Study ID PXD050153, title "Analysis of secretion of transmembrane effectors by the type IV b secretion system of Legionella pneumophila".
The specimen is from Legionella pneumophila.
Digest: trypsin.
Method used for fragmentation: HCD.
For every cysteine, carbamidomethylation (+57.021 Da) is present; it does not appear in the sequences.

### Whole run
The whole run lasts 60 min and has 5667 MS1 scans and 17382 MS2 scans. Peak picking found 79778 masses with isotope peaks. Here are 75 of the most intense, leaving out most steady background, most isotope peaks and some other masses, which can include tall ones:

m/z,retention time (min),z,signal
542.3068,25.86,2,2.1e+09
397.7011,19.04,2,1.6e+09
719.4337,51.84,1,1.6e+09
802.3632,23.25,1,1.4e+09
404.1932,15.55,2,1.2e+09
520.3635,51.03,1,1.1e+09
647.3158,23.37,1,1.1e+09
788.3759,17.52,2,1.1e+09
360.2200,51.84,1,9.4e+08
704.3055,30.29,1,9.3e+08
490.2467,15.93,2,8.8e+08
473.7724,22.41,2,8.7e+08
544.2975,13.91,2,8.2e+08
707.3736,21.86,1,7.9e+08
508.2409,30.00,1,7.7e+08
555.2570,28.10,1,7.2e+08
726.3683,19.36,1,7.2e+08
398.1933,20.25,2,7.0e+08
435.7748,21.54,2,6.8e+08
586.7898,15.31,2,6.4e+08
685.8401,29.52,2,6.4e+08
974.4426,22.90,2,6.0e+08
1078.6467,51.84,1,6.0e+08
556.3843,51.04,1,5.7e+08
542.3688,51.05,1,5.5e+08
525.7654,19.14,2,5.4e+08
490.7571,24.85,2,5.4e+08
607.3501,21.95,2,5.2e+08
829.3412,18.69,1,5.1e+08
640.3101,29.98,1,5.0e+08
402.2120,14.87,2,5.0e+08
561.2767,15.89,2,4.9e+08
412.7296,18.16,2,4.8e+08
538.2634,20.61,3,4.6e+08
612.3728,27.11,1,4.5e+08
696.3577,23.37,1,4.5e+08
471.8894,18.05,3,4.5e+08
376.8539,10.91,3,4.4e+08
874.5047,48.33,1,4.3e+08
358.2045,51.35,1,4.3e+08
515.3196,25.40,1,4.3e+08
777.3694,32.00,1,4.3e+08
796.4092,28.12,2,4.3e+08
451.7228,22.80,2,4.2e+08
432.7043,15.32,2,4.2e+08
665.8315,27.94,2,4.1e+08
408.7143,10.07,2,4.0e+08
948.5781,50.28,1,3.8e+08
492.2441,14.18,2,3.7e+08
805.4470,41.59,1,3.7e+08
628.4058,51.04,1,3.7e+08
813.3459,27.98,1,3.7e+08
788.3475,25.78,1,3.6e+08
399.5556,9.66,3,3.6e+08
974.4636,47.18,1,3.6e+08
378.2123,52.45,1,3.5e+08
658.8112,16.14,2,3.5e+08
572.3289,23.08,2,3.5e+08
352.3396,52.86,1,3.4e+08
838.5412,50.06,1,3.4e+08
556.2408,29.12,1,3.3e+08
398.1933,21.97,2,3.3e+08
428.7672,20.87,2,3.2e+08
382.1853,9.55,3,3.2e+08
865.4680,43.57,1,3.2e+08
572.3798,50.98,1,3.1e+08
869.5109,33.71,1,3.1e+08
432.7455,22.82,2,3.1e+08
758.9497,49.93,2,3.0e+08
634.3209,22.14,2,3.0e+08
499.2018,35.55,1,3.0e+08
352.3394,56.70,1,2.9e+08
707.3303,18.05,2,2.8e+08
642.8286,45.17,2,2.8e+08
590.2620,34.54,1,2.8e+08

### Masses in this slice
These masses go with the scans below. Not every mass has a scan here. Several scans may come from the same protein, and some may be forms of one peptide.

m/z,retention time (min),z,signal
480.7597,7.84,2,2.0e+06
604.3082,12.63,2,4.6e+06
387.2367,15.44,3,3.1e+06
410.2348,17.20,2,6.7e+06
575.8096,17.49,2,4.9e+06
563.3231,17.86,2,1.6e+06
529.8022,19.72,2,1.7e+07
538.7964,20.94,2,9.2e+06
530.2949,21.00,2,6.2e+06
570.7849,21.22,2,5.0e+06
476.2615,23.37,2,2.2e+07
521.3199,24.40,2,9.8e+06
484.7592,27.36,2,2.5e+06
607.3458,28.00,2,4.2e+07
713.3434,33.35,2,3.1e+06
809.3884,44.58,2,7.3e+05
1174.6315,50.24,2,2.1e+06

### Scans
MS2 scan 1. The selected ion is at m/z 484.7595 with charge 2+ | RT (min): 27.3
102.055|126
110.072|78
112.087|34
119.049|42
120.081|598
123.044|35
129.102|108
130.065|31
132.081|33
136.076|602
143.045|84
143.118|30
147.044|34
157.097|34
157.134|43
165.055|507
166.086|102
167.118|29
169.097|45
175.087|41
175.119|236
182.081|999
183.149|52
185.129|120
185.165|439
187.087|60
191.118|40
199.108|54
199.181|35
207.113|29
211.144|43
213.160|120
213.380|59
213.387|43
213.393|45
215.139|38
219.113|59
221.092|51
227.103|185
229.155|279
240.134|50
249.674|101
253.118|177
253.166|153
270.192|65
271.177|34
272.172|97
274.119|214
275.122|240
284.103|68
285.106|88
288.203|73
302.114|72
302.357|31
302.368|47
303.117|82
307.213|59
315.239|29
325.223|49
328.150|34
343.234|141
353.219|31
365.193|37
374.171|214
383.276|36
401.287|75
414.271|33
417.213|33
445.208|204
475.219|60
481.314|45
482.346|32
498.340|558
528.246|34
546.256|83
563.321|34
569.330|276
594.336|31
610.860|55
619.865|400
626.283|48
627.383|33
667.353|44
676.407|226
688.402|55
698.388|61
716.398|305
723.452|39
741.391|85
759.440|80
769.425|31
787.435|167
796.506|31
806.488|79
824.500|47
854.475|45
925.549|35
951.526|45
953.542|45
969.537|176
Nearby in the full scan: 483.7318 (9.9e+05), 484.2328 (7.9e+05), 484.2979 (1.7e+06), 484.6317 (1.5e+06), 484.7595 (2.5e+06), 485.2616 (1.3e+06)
Ranked matches: {"KITPEFAY": "strong"}
From: Autotransporter outer membrane beta-barrel domain-containing protein (JBK99_00990, A0AAN5PZF5)
Ions assigned:
imm E 102.055
imm F 120.081
imm Y 136.076
y1 182.081
y2 253.118
a3 315.239
b3-H2O 325.223
int. TPE 328.150
b3 343.234
int. PEF 374.171
int. PEFA 445.208
int. TPEF 475.219
b5 569.330
y5 626.283
a6 688.402
b6-H2O 698.388
b6 716.398
a7 759.440
b7-H2O 769.425
b7 787.435

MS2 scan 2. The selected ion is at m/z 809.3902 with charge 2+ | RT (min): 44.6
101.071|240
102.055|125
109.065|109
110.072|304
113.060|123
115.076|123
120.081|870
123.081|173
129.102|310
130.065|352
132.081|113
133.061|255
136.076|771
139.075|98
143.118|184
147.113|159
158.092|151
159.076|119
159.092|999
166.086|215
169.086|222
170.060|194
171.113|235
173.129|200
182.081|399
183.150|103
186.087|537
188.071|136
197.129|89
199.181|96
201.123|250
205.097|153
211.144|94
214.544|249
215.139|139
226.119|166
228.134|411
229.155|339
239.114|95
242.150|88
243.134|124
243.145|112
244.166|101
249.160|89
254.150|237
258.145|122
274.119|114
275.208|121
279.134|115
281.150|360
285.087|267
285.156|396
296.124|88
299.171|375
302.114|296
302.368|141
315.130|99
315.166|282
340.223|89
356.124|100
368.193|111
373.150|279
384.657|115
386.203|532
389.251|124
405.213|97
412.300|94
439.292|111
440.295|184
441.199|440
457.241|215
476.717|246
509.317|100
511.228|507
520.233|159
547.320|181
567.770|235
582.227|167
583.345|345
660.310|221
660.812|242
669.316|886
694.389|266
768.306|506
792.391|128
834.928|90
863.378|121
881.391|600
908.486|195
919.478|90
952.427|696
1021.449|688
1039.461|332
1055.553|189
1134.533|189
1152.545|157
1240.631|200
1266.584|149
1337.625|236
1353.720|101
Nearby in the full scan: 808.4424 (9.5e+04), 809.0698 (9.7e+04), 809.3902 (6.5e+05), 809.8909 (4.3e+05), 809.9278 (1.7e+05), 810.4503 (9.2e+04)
Ranked matches: {"HTNDNWLASINAVY": "very strong"}
From: Autotransporter outer membrane beta-barrel domain-containing protein (JBK99_00990, A0AAN5PZF5)
Ions assigned:
imm H 110.072
imm Y 136.076
int. AV-CO 143.118
int. NA-CO 158.092
int. AS 159.076
imm W 159.092
int. AV 171.113
int. SI-CO 173.129
y1 182.081
int. NA 186.087
int. SI 201.123
int. IN 228.134
b2 239.114
y2 281.150
int. NAV 285.156
int. INA 299.171
int. SIN 315.166
int. ASIN 386.203
b7²⁺ 441.199
b8²⁺ 476.717
b9-H2O²⁺ 511.228
b9²⁺ 520.233
b10-H2O²⁺ 567.770
b5 582.227
b12-H2O²⁺ 660.310
b12-H2O²⁺ 13C 660.812
b12²⁺ 669.316
b6 768.306
b7-H2O 863.378
b7 881.391
b8 952.427
b9-H2O 1021.449
b9 1039.461
b10-H2O 1134.533
b10 1152.545
b11 1266.584
b12 1337.625

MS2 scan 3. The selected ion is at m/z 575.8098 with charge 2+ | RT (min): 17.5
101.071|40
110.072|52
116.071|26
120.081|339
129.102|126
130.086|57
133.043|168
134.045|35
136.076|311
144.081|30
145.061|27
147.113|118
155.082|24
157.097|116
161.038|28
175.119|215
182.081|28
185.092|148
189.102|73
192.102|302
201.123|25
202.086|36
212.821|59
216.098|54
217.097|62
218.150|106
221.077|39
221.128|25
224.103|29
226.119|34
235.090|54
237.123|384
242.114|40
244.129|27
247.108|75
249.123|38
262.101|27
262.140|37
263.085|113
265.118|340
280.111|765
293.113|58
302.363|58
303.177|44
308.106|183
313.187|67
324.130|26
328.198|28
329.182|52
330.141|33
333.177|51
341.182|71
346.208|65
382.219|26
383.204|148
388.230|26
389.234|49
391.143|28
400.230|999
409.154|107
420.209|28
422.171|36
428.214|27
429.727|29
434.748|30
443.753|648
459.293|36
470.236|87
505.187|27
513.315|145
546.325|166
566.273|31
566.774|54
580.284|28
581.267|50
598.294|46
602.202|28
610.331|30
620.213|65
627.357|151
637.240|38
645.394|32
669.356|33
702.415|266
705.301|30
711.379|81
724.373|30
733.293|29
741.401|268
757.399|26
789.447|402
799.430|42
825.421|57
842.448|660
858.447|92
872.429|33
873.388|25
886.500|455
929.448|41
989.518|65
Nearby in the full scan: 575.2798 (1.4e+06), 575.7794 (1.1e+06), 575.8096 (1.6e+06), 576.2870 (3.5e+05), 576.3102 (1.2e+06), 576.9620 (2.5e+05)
Ranked matches: {"YTPSGVSIQAK": "very strong"}
From: S41 family peptidase (JBJ86_08450, A0A130SFW9)
Ions assigned:
imm Q 101.071
y1-H2O 129.102
y1-NH3 130.086
imm Y 136.076
y1 147.113
y2-NH3 201.123
y2 218.150
int. PSG-H2O 224.103
int. SGV-H2O 226.119
a2 237.123
int. PSG 242.114
int. SGV 244.129
b2-H2O 247.108
b2 265.118
int. IQA 313.187
y3-H2O 328.198
y3-NH3 329.182
int. PSGV 341.182
y3 346.208
int. PSGVS 428.214
y9-H2O²⁺ 434.748
y9²⁺ 443.753
y4 459.293
y5 546.325
y6 645.394
y7 702.415
y8 789.447
y9 886.500

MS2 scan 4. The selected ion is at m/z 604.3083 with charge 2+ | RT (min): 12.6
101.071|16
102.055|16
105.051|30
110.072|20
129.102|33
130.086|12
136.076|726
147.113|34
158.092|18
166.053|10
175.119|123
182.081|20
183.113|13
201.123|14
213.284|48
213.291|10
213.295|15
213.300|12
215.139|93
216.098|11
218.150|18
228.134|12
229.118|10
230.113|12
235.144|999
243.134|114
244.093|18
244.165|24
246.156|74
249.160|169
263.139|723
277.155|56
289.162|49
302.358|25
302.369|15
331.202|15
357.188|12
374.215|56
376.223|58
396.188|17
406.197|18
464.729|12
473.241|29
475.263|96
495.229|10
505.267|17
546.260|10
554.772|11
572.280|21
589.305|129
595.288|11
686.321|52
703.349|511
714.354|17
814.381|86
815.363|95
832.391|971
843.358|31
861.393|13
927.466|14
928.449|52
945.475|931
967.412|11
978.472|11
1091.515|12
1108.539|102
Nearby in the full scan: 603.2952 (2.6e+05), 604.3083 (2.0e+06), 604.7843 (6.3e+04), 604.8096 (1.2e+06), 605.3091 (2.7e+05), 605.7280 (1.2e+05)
Ranked matches: {"VYIENNTQAR": "very strong"}
From: Succinate--CoA ligase [ADP-forming] subunit alpha (sucD, A0A2S6F617)
Ions assigned:
imm Q 101.071
imm E 102.055
imm Y 136.076
y1-NH3 158.092
y1 175.119
int. IE-CO 215.139
int. NT 216.098
int. TQ 230.113
a2 235.144
int. IE 243.134
int. EN 244.093
y2 246.156
int. YI-CO 249.160
b2 263.139
int. YI 277.155
y3-NH3 357.188
y3 374.215
b3 376.223
int. YIE 406.197
y8-NH3²⁺ 464.729
y8²⁺ 473.241
y4 475.263
b4 505.267
y9-NH3²⁺ 546.260
y9²⁺ 554.772
y5-NH3 572.280
y5 589.305
y6-NH3 686.321
y6 703.349
y7-H2O 814.381
y7-NH3 815.363
y7 832.391
y8-H2O 927.466
y8-NH3 928.449
y8 945.475
y9-NH3 1091.515
y9 1108.539

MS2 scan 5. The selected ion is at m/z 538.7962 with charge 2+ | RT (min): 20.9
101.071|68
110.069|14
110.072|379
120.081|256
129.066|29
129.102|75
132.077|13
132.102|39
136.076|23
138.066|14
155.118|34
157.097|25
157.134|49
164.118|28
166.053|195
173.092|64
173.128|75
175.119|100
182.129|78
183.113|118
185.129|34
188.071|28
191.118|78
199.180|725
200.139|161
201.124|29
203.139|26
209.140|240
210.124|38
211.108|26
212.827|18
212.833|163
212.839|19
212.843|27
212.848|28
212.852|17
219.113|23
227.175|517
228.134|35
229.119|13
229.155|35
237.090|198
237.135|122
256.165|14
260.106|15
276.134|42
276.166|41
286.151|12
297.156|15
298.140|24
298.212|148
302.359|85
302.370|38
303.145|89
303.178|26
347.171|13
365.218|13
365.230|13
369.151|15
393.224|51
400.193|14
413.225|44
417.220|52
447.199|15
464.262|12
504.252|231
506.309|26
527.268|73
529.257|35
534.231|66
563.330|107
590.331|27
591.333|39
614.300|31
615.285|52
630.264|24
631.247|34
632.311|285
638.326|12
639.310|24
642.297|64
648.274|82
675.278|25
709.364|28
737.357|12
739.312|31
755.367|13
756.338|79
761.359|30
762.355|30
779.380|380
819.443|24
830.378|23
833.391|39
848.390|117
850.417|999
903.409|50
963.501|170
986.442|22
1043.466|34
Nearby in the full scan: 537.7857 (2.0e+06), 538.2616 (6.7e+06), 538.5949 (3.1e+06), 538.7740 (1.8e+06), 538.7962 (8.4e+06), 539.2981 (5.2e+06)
Ranked matches: {"ILAFQSNQR": "very strong"}
From: Autotransporter outer membrane beta-barrel domain-containing protein (JBK99_00990, A0AAN5PZF5)
Ions assigned:
imm Q 101.071
imm F 120.081
int. LA-CO 157.134
y1 175.119
int. LA 185.129
int. AF-CO 191.118
a2 199.180
int. AF 219.113
b2 227.175
int. FQ 276.134
y2-NH3 286.151
b3 298.212
y2 303.178
int. AFQ 347.171
y3-NH3 400.193
y3 417.220
y4 504.252
y5-H2O 614.300
y5-NH3 615.285
y5 632.311
y6-NH3 762.355
y6 779.380
y7-NH3 833.391
y7 850.417
y8 963.501

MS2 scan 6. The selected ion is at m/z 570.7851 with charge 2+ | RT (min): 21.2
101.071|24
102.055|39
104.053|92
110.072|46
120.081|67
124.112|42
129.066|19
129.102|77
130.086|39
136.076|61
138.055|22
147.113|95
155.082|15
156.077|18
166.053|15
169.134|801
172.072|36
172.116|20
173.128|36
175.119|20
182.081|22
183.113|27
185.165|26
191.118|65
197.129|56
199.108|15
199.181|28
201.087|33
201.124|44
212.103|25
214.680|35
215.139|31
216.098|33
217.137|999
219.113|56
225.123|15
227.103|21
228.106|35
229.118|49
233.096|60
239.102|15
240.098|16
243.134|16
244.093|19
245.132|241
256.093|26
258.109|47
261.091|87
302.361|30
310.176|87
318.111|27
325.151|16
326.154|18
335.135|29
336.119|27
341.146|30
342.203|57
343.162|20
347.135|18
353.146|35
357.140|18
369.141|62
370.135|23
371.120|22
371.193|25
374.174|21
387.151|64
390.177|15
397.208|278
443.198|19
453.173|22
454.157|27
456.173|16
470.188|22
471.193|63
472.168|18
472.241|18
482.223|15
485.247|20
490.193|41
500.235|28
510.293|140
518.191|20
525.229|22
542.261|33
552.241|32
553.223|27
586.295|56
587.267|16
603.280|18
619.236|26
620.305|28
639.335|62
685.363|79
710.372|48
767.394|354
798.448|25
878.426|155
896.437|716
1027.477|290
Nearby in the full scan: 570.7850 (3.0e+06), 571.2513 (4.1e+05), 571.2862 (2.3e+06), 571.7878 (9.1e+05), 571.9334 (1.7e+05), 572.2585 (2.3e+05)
Ranked matches: {"IMEGAEISYK": "very strong"}
From: Autotransporter outer membrane beta-barrel domain-containing protein (JBK99_00990, A0AAN5PZF5)
Ions assigned:
int. GA-CO 101.071
imm E 102.055
imm M 104.053
int. GA 129.066
y1-H2O 129.102
y1-NH3 130.086
imm Y 136.076
y1 147.113
int. IS-CO 173.128
int. IS-H2O 183.113
int. AE 201.087
int. IS 201.124
int. EI-CO 215.139
a2 217.137
int. EI-H2O 225.123
int. ME-CO 233.096
int. EGA-H2O 240.098
int. EI 243.134
b2 245.132
int. EGA 258.109
int. ME 261.091
y2 310.176
int. MEG 318.111
int. GAEI 371.193
b3 374.174
int. EGAE 387.151
y3 397.208
y4 510.293
y5 639.335
y6 710.372
y7 767.394
y8-H2O 878.426
y8 896.437
y9 1027.477

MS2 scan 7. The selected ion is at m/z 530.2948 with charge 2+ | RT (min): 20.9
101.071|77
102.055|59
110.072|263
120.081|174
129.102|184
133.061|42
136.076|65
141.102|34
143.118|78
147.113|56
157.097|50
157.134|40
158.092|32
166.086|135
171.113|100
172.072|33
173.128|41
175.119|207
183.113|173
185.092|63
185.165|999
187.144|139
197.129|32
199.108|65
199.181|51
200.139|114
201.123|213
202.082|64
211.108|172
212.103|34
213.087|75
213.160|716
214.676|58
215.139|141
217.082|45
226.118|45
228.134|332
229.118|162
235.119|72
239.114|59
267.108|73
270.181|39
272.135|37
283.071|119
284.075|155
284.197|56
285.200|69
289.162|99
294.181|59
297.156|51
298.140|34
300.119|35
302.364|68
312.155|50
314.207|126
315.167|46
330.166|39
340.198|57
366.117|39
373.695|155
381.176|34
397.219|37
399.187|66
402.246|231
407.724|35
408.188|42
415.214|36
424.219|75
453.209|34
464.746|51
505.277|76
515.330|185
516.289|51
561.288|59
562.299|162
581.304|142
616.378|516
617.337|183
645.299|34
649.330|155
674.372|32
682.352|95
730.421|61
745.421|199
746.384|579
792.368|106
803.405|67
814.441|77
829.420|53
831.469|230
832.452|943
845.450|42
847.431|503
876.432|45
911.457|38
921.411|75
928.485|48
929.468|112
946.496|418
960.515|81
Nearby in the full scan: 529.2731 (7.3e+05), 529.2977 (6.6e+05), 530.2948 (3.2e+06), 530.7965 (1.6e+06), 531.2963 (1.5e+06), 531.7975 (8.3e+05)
Ranked matches: {"INSQ[Deamidated]TLLNR": "very strong"}
From: Autotransporter outer membrane beta-barrel domain-containing protein (JBK99_00990, A0AAN5PZF5)
Ions assigned:
y1-NH3 158.092
y1 175.119
a2 200.139
b2-NH3 211.108
b2 228.134
y2-NH3 272.135
y2 289.162
b3-H2O 297.156
b3-NH3 298.140
b3 315.167
y3 402.246
y7-H2O²⁺ 407.724
y8-H2O²⁺ 464.746
y4 515.330
y5 616.378
y6 745.421
y7-H2O 814.441
y7 832.452
y8-H2O 928.485
y8-NH3 929.468
y8 946.496

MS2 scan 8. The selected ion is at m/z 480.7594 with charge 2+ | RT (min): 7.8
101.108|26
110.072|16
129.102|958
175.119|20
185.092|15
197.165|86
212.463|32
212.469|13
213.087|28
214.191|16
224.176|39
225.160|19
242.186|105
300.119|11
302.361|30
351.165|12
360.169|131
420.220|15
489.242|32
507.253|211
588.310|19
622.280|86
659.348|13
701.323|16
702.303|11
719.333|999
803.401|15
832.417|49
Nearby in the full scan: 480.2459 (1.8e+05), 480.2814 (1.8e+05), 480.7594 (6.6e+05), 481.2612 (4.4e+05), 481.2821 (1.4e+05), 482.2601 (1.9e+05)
Ranked matches: {"KIPDSSASR": "weak", "KLPDSSASR": "weak"}
From: Autotransporter outer membrane beta-barrel domain-containing protein (JBK99_00990, A0AAN5PZF5)
Ions assigned, taking the likeliest candidate:
a1 101.108
y1 175.119
int. PD-CO 185.092
int. PD 213.087
a2 214.191
b2-H2O 224.176
b2-NH3 225.160
b2 242.186
int. PDS 300.119
y7-H2O²⁺ 351.165
y7²⁺ 360.169
y4 420.220
y5-H2O 489.242
y5 507.253
y6 622.280
y7-H2O 701.323
y7-NH3 702.303
y7 719.333
y8 832.417

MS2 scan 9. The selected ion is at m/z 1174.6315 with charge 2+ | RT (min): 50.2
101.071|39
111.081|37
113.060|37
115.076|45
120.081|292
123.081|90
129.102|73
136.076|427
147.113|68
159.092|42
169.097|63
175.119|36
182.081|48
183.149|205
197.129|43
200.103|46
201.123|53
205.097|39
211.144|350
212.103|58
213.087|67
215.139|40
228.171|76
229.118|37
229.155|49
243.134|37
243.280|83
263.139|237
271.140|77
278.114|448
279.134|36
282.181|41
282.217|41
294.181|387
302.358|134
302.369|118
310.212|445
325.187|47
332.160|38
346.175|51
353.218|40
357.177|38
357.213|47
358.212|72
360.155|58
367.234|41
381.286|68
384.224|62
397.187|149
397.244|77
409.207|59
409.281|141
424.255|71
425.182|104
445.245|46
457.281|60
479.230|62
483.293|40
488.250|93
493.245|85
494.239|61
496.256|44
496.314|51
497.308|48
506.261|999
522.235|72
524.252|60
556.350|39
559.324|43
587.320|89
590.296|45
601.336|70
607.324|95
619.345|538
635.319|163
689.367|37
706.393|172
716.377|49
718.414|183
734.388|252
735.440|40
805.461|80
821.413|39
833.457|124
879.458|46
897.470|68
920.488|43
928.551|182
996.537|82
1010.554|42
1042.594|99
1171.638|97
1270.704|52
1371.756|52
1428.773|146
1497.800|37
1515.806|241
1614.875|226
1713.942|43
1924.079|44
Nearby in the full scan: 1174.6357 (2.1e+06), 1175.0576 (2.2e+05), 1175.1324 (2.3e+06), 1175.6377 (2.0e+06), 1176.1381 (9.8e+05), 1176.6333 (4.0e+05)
Ranked matches: no reliable match

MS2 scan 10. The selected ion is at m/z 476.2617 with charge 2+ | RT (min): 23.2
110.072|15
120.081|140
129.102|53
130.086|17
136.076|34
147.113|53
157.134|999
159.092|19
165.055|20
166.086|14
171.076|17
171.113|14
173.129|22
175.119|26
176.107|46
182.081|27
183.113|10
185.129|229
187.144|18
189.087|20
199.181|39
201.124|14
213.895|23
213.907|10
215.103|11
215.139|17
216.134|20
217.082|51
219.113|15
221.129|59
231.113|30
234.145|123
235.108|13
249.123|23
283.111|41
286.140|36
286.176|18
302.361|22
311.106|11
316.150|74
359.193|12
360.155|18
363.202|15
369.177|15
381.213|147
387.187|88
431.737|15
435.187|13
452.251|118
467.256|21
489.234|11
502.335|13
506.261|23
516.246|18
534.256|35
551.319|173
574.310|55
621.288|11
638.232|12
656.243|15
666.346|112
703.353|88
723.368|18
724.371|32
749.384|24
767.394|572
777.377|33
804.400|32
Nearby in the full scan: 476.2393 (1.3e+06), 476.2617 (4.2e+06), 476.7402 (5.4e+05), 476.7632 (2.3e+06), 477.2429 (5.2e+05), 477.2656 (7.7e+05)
Ranked matches: {"AITDVAFSK": "very strong"}
From: Autotransporter outer membrane beta-barrel domain-containing protein (JBK99_00990, A0AAN5PZF5)
Ions assigned:
imm F 120.081
y1-H2O 129.102
y1-NH3 130.086
y1 147.113
a2 157.134
int. VA 171.113
b2 185.129
int. IT-CO 187.144
int. TD-CO 189.087
int. DV 215.103
int. IT 215.139
y2-H2O 216.134
int. TD 217.082
int. AF 219.113
y2 234.145
int. FS 235.108
int. DVA 286.140
b3 286.176
int. TDV 316.150
y3-H2O 363.202
y3 381.213
int. TDVA 387.187
y8-H2O²⁺ 431.737
y4 452.251
parent-H2O²⁺ 467.256
y5 551.319
y6 666.346
y7-H2O 749.384
y7 767.394

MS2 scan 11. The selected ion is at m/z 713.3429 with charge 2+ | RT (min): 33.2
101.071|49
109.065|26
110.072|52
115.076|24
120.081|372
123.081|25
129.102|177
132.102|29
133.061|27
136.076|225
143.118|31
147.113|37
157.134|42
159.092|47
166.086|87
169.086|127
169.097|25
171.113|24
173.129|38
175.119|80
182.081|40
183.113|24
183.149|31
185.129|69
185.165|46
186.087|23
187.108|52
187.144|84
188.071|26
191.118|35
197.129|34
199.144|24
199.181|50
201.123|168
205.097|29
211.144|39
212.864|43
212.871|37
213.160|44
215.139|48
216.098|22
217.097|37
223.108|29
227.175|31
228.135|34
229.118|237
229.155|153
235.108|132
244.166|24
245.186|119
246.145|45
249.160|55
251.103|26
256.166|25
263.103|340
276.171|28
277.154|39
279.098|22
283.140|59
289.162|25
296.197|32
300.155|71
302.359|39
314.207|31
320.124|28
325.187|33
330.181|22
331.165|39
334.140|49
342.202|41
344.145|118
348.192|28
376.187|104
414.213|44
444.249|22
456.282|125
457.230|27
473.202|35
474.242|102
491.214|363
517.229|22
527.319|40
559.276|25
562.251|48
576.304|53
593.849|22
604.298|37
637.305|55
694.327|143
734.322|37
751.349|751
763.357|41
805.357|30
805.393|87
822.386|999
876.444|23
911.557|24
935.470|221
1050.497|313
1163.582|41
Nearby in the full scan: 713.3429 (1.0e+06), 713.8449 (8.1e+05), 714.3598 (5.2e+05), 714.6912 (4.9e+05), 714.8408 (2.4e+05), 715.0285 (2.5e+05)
Ranked matches: {"FDIDIAGGYGQNR": "very strong"}
From: Autotransporter outer membrane beta-barrel domain-containing protein (JBK99_00990, A0AAN5PZF5)
Ions assigned:
imm Q 101.071
imm F 120.081
imm Y 136.076
int. IA-CO 157.134
y1 175.119
int. IA 185.129
int. GQ 186.087
int. DI-CO 201.123
int. DI 229.118
a2 235.108
b2 263.103
y2 289.162
int. DIA 300.155
int. IDI 342.202
int. DID 344.145
a3 348.192
b3 376.187
int. DIDI 457.230
b4-H2O 473.202
y4 474.242
b4 491.214
a5 576.304
b5 604.298
y5 637.305
y6 694.327
y7-NH3 734.322
y7 751.349
y8-NH3 805.357
y8 822.386
y9 935.470
y10 1050.497
y11 1163.582

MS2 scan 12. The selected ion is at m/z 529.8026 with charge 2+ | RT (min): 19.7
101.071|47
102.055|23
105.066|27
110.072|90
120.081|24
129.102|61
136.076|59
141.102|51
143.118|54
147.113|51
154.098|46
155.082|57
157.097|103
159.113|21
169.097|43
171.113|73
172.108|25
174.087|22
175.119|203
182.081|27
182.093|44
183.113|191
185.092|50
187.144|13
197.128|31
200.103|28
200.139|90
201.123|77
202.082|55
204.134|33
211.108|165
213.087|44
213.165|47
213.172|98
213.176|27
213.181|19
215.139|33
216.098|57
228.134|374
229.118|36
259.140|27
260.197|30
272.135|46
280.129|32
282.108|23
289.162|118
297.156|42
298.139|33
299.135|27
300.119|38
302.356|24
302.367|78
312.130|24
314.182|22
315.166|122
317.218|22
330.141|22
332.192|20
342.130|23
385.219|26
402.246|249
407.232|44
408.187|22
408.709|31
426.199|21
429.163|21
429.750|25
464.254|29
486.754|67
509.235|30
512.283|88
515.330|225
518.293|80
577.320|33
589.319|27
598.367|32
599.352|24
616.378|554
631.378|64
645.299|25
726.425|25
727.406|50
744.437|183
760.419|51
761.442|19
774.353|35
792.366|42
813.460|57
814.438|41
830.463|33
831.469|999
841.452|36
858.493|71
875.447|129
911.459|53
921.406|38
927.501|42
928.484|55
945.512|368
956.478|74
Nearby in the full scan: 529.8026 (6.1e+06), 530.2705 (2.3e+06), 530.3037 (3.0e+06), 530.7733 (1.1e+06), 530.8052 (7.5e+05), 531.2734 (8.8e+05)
Against scan 7, this peptide measures about 0.98 Da lighter. Recurring here: scan 7's b2, b3, y1, y2, y3, y4 and y5. Moved by the same mass: that scan's y6 to 744.437, y7 to 831.469, y8 to 945.512.
Ranked matches: {"INSQTLLNR": "very strong"}
From: Autotransporter outer membrane beta-barrel domain-containing protein (JBK99_00990, A0AAN5PZF5)
Ions assigned:
imm Q 101.071
int. NS-CO 174.087
y1 175.119
int. TL-CO 187.144
int. TL-H2O 197.128
a2 200.139
int. NS 202.082
b2-NH3 211.108
int. TL 215.139
int. SQ 216.098
b2 228.134
y2-NH3 272.135
y2 289.162
b3-H2O 297.156
b3-NH3 298.139
int. NSQ-H2O 312.130
b3 315.166
int. NSQ 330.141
y3-NH3 385.219
y3 402.246
y7-H2O²⁺ 407.232
b4-NH3 426.199
y8-H2O²⁺ 464.254
y4 515.330
y5-H2O 598.367
y5-NH3 599.352
y5 616.378
y6-H2O 726.425
y6-NH3 727.406
y6 744.437
y7-H2O 813.460
y7-NH3 814.438
y7 831.469
y8-H2O 927.501
y8-NH3 928.484
y8 945.512
Likely interfering peptide: SPDELSNLGK/2 at m/z 530.27, with y1 147.113, b2 185.092, y2 204.134, b3 300.119, y3 317.218, b4 429.163, y5 518.293, y6 631.378, y7 760.419, y8 875.447

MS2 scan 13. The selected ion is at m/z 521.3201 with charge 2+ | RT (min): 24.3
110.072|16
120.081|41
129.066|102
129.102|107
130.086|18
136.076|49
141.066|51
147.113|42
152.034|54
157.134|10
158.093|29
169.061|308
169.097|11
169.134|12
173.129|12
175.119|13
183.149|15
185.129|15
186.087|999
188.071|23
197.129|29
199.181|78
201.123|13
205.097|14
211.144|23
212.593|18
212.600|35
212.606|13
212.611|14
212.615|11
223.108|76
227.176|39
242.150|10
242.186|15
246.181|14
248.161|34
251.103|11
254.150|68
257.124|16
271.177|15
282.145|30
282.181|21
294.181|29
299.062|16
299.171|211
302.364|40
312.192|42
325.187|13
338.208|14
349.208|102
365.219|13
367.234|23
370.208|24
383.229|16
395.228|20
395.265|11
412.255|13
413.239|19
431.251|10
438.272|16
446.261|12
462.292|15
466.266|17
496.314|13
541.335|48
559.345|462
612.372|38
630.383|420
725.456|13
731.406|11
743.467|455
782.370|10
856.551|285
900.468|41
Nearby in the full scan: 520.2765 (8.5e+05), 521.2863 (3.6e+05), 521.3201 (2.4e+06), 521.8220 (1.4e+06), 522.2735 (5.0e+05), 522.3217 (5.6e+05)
Ranked matches: {"GQIIAPLTTK": "very strong"}
From: Autotransporter outer membrane beta-barrel domain-containing protein (JBK99_00990, A0AAN5PZF5)
Ions assigned:
y1-H2O 129.102
y1-NH3 130.086
y1 147.113
int. IA-CO 157.134
a2 158.093
b2-NH3 169.061
int. AP 169.097
int. PL-CO 183.149
int. IA 185.129
b2 186.087
int. II-CO 199.181
int. PL 211.144
int. II 227.176
int. QI 242.150
y2 248.161
a3 271.177
b3-NH3 282.145
int. IAP 282.181
int. PLT-H2O 294.181
b3 299.171
int. PLT 312.192
y3 349.208
int. APLT 383.229
b4-NH3 395.228
int. IIAP 395.265
b4 412.255
int. PLTT 413.239
y4 462.292
b5-NH3 466.266
y5-H2O 541.335
y5 559.345
y6-H2O 612.372
y6 630.383
y7-H2O 725.456
y7 743.467
y8 856.551

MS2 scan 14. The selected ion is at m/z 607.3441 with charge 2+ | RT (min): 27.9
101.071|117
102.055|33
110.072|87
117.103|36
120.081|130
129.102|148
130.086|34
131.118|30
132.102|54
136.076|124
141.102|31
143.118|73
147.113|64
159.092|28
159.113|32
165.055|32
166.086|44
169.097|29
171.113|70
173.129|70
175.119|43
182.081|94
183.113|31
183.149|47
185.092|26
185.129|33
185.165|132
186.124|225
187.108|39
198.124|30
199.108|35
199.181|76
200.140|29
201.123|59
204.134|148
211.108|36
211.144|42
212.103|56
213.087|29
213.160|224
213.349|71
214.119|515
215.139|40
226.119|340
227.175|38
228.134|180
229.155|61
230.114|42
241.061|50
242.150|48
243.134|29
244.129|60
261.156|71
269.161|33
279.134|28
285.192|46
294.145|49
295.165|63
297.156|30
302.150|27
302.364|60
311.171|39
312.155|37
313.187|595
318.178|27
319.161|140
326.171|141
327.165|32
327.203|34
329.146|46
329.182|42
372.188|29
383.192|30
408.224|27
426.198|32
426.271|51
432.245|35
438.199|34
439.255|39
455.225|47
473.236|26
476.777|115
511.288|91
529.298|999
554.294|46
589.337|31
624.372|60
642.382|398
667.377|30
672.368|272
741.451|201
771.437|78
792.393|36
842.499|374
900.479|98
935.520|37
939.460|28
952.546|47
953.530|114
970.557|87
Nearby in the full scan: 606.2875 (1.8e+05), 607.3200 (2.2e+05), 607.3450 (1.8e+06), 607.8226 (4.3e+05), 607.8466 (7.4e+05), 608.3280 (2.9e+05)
Ranked matches: {"GSVQTVLPLDGK": "very strong"}
From: S41 family peptidase (JBJ86_08450, A0A130SFW9)
Ions assigned:
imm Q 101.071
y1-H2O 129.102
y1-NH3 130.086
y1 147.113
int. TV-CO 173.129
int. TV-H2O 183.113
int. LP-CO 183.149
int. VL-CO 185.165
y2-H2O 186.124
y2-NH3 187.108
int. VQ-CO 200.140
int. TV 201.123
y2 204.134
int. LP 211.144
int. QT-H2O 212.103
int. VL 213.160
b3-H2O 226.119
int. VQ 228.134
int. QT 230.114
b3 244.129
int. VQT-H2O 311.171
y3 319.161
int. PLD 326.171
int. VQT 329.182
b4 372.188
int. PLDG 383.192
y4 432.245
int. LPLD 439.255
b5-H2O 455.225
b5 473.236
y9-H2O²⁺ 476.777
y5-H2O 511.288
y5 529.298
b6-H2O 554.294
y6-H2O 624.372
y6 642.382
b7-H2O 667.377
y7 741.451
y8 842.499
y9-H2O 952.546
y9-NH3 953.530
y9 970.557

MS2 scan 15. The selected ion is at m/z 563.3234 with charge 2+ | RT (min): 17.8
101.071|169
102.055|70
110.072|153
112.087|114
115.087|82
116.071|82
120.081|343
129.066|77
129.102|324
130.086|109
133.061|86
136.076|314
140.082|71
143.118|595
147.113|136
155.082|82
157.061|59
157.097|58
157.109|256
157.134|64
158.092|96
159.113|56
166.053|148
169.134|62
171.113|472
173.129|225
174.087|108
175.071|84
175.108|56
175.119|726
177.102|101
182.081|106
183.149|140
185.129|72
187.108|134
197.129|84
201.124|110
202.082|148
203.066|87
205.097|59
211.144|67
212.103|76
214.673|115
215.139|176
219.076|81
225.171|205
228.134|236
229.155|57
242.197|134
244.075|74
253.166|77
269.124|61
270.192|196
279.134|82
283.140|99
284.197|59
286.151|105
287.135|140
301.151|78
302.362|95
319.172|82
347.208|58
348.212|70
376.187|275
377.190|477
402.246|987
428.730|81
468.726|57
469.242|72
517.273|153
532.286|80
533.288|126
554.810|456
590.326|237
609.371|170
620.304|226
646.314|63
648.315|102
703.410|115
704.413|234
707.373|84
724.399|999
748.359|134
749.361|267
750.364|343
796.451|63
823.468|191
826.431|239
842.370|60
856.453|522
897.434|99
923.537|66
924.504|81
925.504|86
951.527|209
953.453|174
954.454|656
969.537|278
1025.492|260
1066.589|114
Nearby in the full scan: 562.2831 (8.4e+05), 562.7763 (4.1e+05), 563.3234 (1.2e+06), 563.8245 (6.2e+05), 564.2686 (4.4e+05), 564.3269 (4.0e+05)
Ranked matches: {"RIPLEDVQR": "very strong"}
From: S41 family peptidase (JBJ86_08450, A0A130SFW9)
Ions assigned:
imm Q 101.071
imm E 102.055
imm R-NH3 112.087
y1-H2O 157.109
y1-NH3 158.092
y1 175.119
a2 242.197
b2-NH3 253.166
b2 270.192
y2-NH3 286.151
y3 402.246
y7²⁺ 428.730
y4 517.273
parent-NH3²⁺ 554.810
b5 609.371
y5 646.314
b6-NH3 707.373
b6 724.399
b7 823.468
y7 856.453
a8 923.537
b8 951.527
y8 969.537

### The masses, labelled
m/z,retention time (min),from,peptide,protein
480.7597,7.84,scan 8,KIPDSSASR (I or L uncertain),Autotransporter outer membrane beta-barrel domain-containing protein (A0AAN5PZF5)
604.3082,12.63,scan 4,VYIENNTQAR,sucD
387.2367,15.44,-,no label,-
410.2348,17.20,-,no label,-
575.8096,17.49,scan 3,YTPSGVSIQAK,S41 family peptidase (A0A130SFW9)
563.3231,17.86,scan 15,RIPLEDVQR,S41 family peptidase (A0A130SFW9)
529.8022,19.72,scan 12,INSQTLLNR,Autotransporter outer membrane beta-barrel domain-containing protein (A0AAN5PZF5)
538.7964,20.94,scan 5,ILAFQSNQR,Autotransporter outer membrane beta-barrel domain-containing protein (A0AAN5PZF5)
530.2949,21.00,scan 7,INSQ[Deamidated]TLLNR,Autotransporter outer membrane beta-barrel domain-containing protein (A0AAN5PZF5)
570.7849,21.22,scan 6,IMEGAEISYK,Autotransporter outer membrane beta-barrel domain-containing protein (A0AAN5PZF5)
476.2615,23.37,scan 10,AITDVAFSK,Autotransporter outer membrane beta-barrel domain-containing protein (A0AAN5PZF5)
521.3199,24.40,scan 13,GQIIAPLTTK,Autotransporter outer membrane beta-barrel domain-containing protein (A0AAN5PZF5)
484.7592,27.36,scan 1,KITPEFAY,Autotransporter outer membrane beta-barrel domain-containing protein (A0AAN5PZF5)
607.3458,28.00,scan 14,GSVQTVLPLDGK,S41 family peptidase (A0A130SFW9)
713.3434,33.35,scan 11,FDIDIAGGYGQNR,Autotransporter outer membrane beta-barrel domain-containing protein (A0AAN5PZF5)
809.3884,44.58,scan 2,HTNDNWLASINAVY,Autotransporter outer membrane beta-barrel domain-containing protein (A0AAN5PZF5)
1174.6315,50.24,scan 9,no label,-

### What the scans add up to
- Scans 1, 2, 5, 6, 7, 8, 10, 11, 12 and 13: 9 peptides of Autotransporter outer membrane beta-barrel domain-containing protein (JBK99_00990, A0AAN5PZF5). These scans cover residues 22-30, 49-56, 142-186, 212-230 and 234-243 of its 329 residues.
- Scans 3, 14 and 15: 3 peptides of S41 family peptidase (JBJ86_08450, A0A130SFW9). These scans cover residues 40-48, 335-346 and 357-367 of its 445 residues.